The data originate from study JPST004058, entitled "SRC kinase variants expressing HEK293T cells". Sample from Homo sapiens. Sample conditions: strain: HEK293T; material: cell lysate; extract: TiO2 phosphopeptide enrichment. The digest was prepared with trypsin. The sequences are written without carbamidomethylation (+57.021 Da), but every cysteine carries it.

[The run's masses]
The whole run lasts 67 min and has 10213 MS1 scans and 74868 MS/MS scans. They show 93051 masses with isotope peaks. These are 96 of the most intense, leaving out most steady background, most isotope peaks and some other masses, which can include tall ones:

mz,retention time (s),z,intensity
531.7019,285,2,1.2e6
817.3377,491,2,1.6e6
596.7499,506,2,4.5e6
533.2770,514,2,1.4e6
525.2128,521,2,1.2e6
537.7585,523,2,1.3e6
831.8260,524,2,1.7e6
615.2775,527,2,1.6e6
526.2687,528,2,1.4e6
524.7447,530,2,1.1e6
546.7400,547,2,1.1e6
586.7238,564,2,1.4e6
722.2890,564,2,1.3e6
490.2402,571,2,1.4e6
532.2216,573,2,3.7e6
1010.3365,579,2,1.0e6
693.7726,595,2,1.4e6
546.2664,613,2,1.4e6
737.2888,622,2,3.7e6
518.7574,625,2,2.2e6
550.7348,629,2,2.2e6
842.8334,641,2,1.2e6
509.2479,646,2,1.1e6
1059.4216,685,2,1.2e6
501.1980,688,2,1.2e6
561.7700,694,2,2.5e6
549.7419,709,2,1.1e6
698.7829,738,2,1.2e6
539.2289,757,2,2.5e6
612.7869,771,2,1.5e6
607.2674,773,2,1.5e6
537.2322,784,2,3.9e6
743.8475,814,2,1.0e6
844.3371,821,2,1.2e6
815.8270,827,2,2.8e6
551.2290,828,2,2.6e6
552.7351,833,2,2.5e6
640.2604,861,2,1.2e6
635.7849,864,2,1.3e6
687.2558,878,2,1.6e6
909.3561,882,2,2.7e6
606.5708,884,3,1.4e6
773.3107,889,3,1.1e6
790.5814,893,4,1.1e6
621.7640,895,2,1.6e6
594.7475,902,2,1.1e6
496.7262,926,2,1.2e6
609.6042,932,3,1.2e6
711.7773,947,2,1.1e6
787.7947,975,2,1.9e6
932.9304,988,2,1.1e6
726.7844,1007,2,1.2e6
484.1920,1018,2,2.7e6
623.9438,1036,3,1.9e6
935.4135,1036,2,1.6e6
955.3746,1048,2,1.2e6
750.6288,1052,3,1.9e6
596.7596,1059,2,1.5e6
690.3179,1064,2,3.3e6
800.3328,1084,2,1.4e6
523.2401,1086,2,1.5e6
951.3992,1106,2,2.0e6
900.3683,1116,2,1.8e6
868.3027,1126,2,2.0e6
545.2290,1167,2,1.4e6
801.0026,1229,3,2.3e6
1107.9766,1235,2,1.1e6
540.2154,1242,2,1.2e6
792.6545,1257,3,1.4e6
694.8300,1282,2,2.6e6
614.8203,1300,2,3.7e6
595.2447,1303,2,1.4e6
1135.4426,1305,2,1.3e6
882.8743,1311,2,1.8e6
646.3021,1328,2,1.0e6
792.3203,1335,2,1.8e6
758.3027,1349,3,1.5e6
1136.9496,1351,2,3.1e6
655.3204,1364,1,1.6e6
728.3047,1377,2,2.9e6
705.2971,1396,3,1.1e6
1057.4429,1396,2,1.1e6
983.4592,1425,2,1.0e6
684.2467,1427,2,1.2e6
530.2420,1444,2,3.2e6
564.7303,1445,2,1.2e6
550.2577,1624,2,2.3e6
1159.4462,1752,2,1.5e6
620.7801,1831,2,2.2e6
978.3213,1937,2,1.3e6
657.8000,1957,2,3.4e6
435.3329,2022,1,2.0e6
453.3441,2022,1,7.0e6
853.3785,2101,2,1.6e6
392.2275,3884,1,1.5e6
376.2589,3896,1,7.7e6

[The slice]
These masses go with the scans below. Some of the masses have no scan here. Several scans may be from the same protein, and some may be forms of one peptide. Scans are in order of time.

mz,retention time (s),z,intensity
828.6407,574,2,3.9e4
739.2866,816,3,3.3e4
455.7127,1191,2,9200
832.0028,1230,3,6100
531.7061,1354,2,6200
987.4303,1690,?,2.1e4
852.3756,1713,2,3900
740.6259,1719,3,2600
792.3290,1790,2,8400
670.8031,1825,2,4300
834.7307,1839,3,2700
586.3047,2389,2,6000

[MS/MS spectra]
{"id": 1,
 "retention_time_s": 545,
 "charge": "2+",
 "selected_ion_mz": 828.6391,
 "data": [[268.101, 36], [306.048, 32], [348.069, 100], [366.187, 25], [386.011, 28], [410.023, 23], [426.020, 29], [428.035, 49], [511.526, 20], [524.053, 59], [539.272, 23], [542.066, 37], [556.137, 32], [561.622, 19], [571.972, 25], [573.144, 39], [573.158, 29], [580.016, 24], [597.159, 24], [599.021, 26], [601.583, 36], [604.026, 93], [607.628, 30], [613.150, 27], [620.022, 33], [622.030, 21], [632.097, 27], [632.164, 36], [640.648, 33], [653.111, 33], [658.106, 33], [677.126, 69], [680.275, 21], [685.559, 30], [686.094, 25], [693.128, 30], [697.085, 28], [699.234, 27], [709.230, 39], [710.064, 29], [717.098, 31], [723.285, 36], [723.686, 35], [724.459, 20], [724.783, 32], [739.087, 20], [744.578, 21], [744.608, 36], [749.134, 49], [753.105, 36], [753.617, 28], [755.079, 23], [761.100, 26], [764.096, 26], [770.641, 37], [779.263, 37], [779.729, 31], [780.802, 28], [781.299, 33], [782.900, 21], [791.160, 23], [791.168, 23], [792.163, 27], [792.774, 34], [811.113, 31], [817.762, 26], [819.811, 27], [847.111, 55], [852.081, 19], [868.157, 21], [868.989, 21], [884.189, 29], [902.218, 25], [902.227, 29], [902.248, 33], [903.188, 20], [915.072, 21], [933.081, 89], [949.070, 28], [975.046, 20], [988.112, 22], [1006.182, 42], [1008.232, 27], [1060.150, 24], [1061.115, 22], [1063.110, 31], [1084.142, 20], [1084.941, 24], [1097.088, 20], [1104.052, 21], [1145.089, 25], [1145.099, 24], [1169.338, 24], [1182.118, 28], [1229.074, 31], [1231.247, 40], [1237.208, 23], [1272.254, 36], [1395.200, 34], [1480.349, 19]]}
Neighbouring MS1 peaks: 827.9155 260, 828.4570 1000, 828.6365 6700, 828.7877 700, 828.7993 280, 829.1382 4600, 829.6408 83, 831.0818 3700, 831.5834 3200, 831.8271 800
Explained peaks: nothing assigned
Possible peptides: no peptide assigned

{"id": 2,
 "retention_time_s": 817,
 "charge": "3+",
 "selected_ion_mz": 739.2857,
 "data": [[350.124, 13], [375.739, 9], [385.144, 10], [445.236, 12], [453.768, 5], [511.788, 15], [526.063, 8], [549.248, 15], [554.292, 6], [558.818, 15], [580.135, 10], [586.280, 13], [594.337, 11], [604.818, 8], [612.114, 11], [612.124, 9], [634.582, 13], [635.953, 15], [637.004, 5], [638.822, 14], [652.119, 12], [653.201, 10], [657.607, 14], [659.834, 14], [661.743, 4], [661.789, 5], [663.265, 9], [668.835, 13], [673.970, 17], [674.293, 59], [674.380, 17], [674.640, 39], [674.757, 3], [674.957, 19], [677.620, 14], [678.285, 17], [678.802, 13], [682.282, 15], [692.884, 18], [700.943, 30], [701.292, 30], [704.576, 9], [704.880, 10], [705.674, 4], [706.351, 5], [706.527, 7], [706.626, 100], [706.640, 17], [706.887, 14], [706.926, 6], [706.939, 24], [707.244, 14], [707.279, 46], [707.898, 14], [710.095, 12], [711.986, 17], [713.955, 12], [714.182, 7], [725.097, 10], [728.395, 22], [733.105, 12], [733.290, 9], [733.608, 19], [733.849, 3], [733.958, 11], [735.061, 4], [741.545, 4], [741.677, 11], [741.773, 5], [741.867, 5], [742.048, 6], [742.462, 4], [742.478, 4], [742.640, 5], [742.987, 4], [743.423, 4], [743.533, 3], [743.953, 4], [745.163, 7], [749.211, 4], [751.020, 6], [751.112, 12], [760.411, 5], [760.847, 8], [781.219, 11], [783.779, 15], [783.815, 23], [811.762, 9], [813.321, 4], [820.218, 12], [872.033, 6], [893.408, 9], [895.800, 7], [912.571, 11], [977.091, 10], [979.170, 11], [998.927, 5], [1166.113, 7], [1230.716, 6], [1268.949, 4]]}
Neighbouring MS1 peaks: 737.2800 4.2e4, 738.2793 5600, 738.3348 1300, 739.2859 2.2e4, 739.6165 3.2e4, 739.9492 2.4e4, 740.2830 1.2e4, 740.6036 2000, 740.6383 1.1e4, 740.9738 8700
Explained peaks:
* 594.337 = y6
* 453.768 = y8++ +RR
* 668.835 = y12++
* 700.943 = y18+++
* 811.762 = b13++
* 895.800 = b15++ +PA
* 659.834 = y12-H2O++
* 580.135 = b5-H3PO4
* 706.626 = precursor-H3PO4+++
* 733.290 = precursor-H2O+++
* 733.608 = precursor-NH3+++
Possible peptides:
1. DNS(ph)NS(ph)DSEGEDRRPAGPPR | unlikely, 30%
2. DNS(ph)NSDS(ph)EGEDRRPAGPPR | unlikely, 30%
3. DNSNS(ph)DS(ph)EGEDRRPAGPPR | unlikely, 30%

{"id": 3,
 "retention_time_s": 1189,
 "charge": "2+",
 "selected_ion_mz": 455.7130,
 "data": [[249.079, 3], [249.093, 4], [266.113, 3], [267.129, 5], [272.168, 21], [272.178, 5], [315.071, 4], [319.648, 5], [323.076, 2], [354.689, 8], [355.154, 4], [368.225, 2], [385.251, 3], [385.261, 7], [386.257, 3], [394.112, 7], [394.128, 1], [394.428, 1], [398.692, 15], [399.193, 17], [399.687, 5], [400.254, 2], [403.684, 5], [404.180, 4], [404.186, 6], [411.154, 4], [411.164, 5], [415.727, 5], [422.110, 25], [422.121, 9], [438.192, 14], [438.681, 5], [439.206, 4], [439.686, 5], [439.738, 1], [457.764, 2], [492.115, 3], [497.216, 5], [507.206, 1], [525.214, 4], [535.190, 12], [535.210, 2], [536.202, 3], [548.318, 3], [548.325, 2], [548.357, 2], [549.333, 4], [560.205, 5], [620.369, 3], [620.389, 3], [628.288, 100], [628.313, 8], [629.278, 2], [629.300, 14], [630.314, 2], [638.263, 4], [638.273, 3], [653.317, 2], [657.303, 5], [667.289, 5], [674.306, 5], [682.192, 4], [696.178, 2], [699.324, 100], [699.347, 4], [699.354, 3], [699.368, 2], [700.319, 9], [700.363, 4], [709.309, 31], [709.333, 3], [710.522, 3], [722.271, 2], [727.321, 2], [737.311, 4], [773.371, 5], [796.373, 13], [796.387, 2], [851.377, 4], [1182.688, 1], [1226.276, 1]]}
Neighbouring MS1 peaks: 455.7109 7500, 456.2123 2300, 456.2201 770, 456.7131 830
Explained peaks:
* 272.168 = y2 +PR
* 385.261 = y3 +I
* 628.288 = y4 +Y(ph)
* 699.324 = y5 +A
* 796.373 = y6 +P
* 398.692 = y6++
* 368.225 = y3-NH3
* 266.113 = b3-NH3
* 525.214 = internal PAY(ph)I
Possible peptides:
1. NPAY(ph)IPR | confident, 99%

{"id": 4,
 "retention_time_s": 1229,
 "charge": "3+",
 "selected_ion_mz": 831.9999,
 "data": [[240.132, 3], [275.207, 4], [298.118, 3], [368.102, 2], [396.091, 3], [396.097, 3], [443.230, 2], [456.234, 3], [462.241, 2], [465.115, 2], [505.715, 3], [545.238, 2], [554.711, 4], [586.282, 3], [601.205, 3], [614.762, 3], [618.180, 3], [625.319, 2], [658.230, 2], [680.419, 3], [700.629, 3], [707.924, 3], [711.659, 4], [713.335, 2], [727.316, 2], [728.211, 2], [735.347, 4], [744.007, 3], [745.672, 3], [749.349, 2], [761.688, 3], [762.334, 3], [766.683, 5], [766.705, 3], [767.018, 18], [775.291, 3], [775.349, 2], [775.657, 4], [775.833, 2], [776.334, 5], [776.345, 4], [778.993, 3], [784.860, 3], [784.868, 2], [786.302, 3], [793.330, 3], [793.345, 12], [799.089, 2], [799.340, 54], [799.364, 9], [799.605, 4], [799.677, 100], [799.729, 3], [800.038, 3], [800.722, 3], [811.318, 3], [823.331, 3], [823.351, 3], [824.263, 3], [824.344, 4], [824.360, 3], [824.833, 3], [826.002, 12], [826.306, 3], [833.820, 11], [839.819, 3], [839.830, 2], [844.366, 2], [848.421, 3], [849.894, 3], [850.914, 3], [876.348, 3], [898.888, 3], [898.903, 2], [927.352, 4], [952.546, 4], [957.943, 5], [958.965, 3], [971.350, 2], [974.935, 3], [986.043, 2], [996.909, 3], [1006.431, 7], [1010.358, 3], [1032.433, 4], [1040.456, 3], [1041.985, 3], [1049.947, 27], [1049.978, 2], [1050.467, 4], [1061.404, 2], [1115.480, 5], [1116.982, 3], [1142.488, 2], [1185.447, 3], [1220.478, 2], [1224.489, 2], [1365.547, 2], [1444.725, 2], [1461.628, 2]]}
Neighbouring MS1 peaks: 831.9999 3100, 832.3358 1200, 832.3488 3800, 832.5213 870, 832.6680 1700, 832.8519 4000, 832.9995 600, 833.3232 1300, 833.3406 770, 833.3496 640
Explained peaks:
* 275.207 = y2 +KK
* 614.762 = y10++
* 762.334 = y13++ +HTG
* 898.888 = y16++ +SSV
* 1006.431 = y18++ +TN
* 1049.947 = y19++ +S
* 1115.480 = y20++ +M
* 776.334 = y21+++ +P
* 396.097 = b3 +S(ph)PM
* 971.350 = b9
* 554.711 = b10++ +H
* 1010.358 = b18++
* 713.335 = y13-H3PO4++
* 849.894 = y16-H3PO4++
* 298.118 = b3-H3PO4
* 465.115 = b4-H2O
* 505.715 = b10-H3PO4++
* 775.291 = b15-H3PO4++
* 839.819 = b16-H3PO4++
* 1061.404 = b20-H3PO4++
* 368.102 = a3
* 799.340 = precursor-H3PO4+++
* 826.002 = precursor-H2O+++
* 799.677 = precursor-H3PO4+++ M+1
Possible peptides:
1. S(ph)PMSTNSSVHTGS(ph)DVEQDAEKK | likely, 80%
2. S(ph)PMSTNSSVHT(ph)GSDVEQDAEKK | unlikely, 15%

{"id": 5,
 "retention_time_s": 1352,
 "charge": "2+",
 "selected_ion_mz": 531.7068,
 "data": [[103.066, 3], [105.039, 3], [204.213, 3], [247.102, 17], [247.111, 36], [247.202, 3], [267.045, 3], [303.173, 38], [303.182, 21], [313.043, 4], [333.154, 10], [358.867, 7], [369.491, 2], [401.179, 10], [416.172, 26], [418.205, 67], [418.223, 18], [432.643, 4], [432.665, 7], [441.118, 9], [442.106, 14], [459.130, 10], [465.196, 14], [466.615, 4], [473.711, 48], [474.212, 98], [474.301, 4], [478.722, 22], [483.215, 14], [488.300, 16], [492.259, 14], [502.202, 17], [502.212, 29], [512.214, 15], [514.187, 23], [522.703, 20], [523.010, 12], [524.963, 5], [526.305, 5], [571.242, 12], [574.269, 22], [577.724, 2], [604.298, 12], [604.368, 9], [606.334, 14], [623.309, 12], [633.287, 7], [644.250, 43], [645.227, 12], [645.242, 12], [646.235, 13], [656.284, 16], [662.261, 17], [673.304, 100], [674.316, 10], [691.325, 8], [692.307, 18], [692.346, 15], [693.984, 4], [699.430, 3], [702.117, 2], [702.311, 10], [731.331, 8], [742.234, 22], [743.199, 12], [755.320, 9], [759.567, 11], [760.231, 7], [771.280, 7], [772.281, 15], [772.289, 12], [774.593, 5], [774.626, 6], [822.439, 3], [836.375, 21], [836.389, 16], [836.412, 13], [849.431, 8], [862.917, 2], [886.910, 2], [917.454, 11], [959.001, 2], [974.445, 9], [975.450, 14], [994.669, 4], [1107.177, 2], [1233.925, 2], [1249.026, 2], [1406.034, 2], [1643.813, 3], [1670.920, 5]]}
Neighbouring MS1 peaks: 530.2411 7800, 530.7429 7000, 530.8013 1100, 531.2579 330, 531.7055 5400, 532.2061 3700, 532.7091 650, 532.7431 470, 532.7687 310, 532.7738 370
Explained peaks:
* 303.173 = y2 +QR
* 418.205 = y3 +D
* 771.280 = y5 +S(ph)W
* 459.130 = b3 +QYS(ph)
* 760.231 = b5 +WD
* 401.179 = y3-NH3
* 673.304 = y5-H3PO4
* 836.375 = y6-H3PO4
* 441.118 = b3-H2O
* 442.106 = b3-NH3
* 662.261 = b5-H3PO4
* 742.234 = b5-H2O
* 743.199 = b5-NH3
* 522.703 = precursor-H2O++
Possible peptides:
1. QYS(ph)WDQR | probable, 95%

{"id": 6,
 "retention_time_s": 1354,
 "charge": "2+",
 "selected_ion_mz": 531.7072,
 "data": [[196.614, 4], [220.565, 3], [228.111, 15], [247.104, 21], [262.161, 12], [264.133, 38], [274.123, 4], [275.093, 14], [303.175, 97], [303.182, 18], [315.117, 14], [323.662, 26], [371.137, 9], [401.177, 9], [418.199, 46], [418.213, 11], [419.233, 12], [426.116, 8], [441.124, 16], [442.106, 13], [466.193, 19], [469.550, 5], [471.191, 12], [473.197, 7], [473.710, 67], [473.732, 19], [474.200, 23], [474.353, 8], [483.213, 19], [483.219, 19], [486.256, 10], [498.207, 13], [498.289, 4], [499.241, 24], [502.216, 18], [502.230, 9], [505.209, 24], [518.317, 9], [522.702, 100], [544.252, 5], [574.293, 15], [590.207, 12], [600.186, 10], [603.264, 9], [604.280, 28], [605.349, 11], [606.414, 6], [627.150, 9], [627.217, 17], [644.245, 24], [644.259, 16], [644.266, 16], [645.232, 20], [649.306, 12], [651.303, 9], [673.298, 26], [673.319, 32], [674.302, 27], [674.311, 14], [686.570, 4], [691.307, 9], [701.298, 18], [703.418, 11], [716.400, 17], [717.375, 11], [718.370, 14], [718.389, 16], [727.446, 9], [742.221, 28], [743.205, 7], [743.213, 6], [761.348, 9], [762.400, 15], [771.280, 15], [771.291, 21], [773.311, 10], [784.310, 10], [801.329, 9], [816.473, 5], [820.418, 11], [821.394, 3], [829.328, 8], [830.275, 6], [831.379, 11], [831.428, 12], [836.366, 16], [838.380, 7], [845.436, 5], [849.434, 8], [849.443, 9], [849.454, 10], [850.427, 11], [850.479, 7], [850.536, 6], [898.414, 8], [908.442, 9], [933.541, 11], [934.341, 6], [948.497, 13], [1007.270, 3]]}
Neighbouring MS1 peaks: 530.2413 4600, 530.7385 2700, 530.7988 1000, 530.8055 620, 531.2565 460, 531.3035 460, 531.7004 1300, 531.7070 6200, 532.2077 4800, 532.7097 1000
The same precursor as scan 5 and at about the same time. Shared peaks include that scan's y2, y3 and y5.
Explained peaks:
* 303.175 = y2 +QR
* 418.199 = y3 +D
* 604.280 = y4 +W
* 771.280 = y5 +S(ph)
* 934.341 = y6 +Y
* 401.177 = y3-NH3
* 673.298 = y5-H3PO4
* 836.366 = y6-H3PO4
* 742.221 = b5-H2O
* 743.205 = b5-NH3
* 264.133 = a2
* 522.702 = precursor-H2O++
Possible peptides:
1. QYS(ph)WDQR | probable, 95%

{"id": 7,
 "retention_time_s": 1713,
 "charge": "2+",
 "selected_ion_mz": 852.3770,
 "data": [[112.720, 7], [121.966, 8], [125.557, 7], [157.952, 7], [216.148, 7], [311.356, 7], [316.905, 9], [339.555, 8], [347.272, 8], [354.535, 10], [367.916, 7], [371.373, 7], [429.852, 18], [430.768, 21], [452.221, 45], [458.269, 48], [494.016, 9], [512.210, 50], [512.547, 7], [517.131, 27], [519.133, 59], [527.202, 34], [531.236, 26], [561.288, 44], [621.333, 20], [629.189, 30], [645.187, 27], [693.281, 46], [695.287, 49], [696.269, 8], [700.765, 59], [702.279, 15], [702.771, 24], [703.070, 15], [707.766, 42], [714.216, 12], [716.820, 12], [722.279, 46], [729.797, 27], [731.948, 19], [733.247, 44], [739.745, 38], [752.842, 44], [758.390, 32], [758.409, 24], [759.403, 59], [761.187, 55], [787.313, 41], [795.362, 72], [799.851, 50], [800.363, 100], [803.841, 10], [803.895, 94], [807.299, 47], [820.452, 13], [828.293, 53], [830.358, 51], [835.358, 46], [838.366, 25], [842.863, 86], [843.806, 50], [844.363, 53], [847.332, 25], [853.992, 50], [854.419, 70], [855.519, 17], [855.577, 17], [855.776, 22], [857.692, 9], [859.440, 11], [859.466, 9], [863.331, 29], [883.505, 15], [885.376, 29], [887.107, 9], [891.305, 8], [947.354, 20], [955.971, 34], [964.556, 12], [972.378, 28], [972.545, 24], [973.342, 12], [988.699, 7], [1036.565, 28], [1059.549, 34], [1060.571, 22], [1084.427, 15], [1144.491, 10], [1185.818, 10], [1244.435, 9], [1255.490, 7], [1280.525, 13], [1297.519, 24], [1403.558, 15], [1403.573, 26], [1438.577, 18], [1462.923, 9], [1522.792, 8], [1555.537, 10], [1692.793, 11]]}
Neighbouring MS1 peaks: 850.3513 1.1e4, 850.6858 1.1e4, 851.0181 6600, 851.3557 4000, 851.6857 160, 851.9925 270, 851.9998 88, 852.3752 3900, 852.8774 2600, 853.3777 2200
Explained peaks:
* 458.269 = y4
* 621.333 = y5 +Y
* 758.390 = y6 +H
* 859.440 = y7 +T
* 1059.549 = y9 +SI
* 517.131 = b4
* 645.187 = b5 +Q
* 799.851 = b13++
* 714.216 = b6-H2O
* 693.281 = b11-NH3++
Possible peptides:
1. DSAY(ph)QSITHYRPVS | likely, 70%
2. DS(ph)AYQSITHYRPVS | unlikely, 20%

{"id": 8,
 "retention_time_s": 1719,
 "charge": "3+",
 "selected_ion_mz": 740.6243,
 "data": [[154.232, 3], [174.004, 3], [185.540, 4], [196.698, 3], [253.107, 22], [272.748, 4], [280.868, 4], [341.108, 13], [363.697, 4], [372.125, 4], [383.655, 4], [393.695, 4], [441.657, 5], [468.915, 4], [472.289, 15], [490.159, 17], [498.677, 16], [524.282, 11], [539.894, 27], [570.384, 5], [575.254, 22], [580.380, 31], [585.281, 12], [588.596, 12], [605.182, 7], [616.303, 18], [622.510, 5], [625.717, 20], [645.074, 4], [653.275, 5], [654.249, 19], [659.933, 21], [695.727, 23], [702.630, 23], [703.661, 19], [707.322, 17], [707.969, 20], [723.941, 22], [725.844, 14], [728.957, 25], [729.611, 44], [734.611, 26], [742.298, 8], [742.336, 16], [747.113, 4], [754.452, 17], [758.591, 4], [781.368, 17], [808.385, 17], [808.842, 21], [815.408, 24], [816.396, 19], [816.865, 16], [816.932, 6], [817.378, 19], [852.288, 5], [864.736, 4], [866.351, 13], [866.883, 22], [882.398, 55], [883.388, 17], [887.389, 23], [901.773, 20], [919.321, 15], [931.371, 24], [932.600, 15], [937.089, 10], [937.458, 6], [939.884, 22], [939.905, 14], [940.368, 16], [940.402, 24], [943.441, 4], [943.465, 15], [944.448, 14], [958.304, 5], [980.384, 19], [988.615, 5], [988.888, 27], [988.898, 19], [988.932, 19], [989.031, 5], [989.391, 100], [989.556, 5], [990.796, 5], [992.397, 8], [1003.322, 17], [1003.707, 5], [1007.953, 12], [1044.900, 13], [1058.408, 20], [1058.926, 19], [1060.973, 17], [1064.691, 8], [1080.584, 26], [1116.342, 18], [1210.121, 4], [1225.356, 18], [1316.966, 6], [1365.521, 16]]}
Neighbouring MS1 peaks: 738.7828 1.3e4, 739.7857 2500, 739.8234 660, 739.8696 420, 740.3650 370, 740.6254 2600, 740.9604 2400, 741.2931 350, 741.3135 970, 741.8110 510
Explained peaks:
* 707.322 = y10++
* 931.371 = y14++
* 988.888 = y15++ +D
* 490.159 = b4
* 605.182 = b5 +D
* 816.865 = y13-H3PO4++
* 882.398 = y14-H3PO4++
* 939.905 = y15-H3PO4++
* 980.384 = y15-NH3++
* 341.108 = b3-H2O
* 654.249 = b11-H2O++
* 707.969 = precursor-H3PO4+++
* 734.611 = precursor-H2O+++
* 940.402 = y15-H3PO4++ M+1
Possible peptides:
1. DQDMDSDRAYQYQEFT(ph)K | possible, 60%
2. DQDMDS(ph)DRAYQYQEFTK | unlikely, 20%
3. DQDMDSDRAY(ph)QYQEFTK | unlikely, 10%

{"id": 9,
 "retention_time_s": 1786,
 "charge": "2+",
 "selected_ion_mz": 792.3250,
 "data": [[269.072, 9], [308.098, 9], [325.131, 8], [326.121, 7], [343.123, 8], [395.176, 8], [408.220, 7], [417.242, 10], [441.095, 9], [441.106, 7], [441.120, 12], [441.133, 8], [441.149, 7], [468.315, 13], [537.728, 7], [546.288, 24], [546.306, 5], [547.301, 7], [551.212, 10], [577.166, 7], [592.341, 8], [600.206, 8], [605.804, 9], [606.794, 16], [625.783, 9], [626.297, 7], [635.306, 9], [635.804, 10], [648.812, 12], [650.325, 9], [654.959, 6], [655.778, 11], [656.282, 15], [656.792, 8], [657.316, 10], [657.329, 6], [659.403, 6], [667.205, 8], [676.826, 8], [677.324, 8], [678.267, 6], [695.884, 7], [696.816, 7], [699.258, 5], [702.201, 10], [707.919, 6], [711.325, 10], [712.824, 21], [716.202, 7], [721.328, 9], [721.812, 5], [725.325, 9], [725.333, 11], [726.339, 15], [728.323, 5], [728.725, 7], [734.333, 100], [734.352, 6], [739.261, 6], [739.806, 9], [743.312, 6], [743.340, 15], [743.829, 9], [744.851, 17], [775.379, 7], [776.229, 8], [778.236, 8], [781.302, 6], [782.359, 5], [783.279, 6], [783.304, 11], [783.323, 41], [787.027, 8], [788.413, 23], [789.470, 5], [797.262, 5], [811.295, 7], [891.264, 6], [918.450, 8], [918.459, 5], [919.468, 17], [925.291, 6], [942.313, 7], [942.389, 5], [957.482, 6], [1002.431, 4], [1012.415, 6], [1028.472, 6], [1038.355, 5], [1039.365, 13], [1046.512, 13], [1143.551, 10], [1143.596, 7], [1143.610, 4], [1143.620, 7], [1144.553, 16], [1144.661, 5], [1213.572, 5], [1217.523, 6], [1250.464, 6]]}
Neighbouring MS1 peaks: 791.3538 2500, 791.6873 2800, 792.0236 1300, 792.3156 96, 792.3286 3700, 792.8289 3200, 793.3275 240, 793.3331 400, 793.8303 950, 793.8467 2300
Explained peaks:
* 417.242 = y3 +IER
* 546.288 = y4 +E
* 788.413 = y6 +EI
* 1046.512 = y8 +EE
* 1143.551 = y9 +P
* 655.778 = y10++ +S(ph)
* 441.106 = b4
* 667.205 = b6 +PE
* 925.291 = b8 +EE
* 1038.355 = b9 +I
* 1028.472 = y8-H2O
* 606.794 = y10-H3PO4++
* 657.316 = y11-H3PO4++
* 343.123 = b4-H3PO4
* 778.236 = b7-H2O
* 743.340 = precursor-H3PO4++
* 783.323 = precursor-H2O++
* 656.282 = y10++ M+1
Possible peptides:
1. DGTS(ph)PEEEIEIER | confident, 99%

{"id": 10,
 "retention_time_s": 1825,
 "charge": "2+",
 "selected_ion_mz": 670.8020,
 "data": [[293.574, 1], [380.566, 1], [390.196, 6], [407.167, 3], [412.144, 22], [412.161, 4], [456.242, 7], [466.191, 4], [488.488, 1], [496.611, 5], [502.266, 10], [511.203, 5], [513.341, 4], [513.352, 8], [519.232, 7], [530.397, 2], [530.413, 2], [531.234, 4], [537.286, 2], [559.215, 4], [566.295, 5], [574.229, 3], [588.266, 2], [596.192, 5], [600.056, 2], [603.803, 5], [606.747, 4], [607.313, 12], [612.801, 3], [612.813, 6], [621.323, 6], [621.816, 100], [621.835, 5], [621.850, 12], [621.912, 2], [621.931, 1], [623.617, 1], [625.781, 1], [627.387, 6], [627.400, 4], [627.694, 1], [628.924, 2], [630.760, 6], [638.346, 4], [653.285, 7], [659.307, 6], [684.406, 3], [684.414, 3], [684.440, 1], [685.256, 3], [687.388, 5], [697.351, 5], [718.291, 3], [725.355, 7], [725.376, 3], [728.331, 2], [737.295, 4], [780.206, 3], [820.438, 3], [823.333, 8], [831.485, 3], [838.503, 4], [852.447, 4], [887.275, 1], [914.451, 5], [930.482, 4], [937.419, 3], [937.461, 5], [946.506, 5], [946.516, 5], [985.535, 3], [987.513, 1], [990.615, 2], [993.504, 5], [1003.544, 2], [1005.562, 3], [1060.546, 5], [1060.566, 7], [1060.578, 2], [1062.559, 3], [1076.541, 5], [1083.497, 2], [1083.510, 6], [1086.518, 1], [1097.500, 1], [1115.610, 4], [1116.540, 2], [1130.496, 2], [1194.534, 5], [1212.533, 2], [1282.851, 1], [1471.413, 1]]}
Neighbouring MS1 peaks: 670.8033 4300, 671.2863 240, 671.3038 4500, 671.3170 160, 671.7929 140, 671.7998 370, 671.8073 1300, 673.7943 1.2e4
Explained peaks:
* 513.352 = y4
* 627.400 = y5 +N
* 684.414 = y6 +G
* 831.485 = y7 +F
* 946.506 = y8 +D
* 1003.544 = y9 +G
* 502.266 = y9++
* 1060.546 = y10 +G
* 566.295 = y11++ +A
* 985.535 = y9-H2O
* 412.144 = b5-H3PO4
* 559.215 = b6-H3PO4
* 621.816 = precursor-H3PO4++
Possible peptides:
1. (ac)-S(ph)AGGDFGNPLRK | confident, 99%

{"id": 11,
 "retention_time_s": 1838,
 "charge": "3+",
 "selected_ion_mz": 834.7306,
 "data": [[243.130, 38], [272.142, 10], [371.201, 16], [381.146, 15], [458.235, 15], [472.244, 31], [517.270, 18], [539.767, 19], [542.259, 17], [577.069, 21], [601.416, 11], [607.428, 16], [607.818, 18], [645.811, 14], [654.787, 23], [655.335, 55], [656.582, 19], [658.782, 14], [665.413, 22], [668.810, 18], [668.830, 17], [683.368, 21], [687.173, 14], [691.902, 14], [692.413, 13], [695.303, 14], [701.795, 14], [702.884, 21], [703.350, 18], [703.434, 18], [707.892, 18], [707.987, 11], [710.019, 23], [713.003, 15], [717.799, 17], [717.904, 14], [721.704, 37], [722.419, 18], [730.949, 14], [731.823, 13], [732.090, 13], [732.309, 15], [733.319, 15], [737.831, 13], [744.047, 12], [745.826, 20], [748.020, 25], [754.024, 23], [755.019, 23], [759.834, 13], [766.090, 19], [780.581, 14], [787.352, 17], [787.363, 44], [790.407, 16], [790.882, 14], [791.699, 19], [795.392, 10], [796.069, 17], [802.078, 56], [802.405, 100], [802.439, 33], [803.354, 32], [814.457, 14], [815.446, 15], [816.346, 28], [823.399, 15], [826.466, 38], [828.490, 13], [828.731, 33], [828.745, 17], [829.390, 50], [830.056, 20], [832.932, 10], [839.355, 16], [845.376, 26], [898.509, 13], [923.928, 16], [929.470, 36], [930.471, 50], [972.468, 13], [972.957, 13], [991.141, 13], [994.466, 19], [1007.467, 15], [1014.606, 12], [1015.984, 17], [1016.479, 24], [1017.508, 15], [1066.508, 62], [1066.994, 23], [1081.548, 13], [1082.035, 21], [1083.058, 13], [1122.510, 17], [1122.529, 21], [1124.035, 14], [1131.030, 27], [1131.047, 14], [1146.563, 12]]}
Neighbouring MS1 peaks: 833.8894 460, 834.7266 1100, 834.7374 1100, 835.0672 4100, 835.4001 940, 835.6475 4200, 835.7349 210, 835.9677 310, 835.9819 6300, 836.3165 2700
Explained peaks:
* 517.270 = y5
* 826.466 = y8 +PVL
* 655.335 = y13++
* 787.363 = y15++ +PS(ph)
* 972.468 = y18++ +VRD
* 1015.984 = y19++ +S
* 1066.508 = y20++ +T
* 754.024 = y21+++ +Q
* 243.130 = b2 +LE
* 371.201 = b3 +Q
* 472.244 = b4 +T
* 814.457 = b7 +SVR
* 929.470 = b8 +D
* 745.826 = b13++
* 803.354 = b14++ +D
* 1007.467 = y19-NH3++
* 1017.508 = y20-H3PO4++
* 1081.548 = y21-H3PO4++
* 542.259 = b5-NH3
* 701.795 = b12-NH3++
* 802.078 = precursor-H3PO4+++
* 828.731 = precursor-H2O+++
* 458.235 = internal SVRD
* 1016.479 = y19++ M+1
Possible peptides:
1. LEQTSVRDPS(ph)PEADAPVLGSPEK | confident, 99%

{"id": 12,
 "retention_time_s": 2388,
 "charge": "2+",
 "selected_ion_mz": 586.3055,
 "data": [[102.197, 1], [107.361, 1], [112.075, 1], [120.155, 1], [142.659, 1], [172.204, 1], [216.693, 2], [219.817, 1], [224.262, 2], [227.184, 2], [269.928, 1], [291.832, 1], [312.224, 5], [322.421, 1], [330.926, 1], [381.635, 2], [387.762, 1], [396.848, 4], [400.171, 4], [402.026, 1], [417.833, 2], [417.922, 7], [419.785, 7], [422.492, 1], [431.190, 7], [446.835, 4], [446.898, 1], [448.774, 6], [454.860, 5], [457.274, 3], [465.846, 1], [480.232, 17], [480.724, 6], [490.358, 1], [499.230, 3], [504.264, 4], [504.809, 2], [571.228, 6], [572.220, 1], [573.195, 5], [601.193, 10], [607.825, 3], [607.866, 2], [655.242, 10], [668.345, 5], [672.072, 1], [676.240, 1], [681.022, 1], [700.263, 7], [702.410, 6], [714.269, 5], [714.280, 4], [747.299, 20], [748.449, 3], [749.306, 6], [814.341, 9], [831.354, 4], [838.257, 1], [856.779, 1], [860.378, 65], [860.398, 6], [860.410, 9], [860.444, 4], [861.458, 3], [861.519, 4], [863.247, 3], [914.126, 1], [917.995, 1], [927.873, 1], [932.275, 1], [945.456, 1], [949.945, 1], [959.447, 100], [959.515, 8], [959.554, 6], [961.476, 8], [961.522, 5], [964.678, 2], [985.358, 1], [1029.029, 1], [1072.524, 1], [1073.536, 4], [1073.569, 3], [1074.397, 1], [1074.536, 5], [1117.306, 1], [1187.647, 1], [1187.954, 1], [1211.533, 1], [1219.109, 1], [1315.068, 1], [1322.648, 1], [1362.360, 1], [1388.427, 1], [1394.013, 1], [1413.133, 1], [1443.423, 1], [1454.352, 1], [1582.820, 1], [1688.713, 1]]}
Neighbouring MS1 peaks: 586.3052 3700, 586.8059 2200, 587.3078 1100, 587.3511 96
Explained peaks:
* 504.264 = y4
* 747.299 = y5 +Y(ph)
* 860.378 = y6 +L
* 959.447 = y7 +V
* 480.232 = y7++
* 1072.524 = y8 +L
* 312.224 = b3 +VLV
* 668.345 = b5 +LY(ph)
* 601.193 = internal LY(ph)DE
Possible peptides:
1. VLVLY(ph)DEIK | possible, 45%
2. VLVLY(ph)DELK | possible, 45%

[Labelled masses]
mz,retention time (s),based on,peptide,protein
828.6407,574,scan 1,unlabelled,-
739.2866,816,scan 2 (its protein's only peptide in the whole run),DNS(ph)NS(ph)DSEGEDRRPAGPPR (site uncertain),NFATC2IP (rests on one peptide)
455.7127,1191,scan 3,NPAY(ph)IPR,CASC3
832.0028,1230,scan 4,S(ph)PMSTNSSVHTGS(ph)DVEQDAEKK (site uncertain),ZMYND8
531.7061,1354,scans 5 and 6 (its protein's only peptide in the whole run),QYS(ph)WDQR,RP2 (rests on one peptide)
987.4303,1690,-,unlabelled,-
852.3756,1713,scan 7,DSAY(ph)QSITHYRPVS (site uncertain),EMD
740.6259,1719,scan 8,DQDMDSDRAYQYQEFT(ph)K (site uncertain),GPATCH2
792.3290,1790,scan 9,DGTS(ph)PEEEIEIER,ESF1
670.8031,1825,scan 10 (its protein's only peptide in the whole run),(ac)-S(ph)AGGDFGNPLRK,RAB6B (or a close relative) (rests on one peptide)
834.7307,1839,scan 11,LEQTSVRDPS(ph)PEADAPVLGSPEK,CASC3
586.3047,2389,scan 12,VLVLY(ph)DEIK (I or L uncertain),SLC25A5 (or a close relative)

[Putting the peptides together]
- Scans 3 and 11: 2 peptides of Protein CASC3 (CASC3, O15234). These scans cover residues 178-184 and 354-376 of its 703 residues.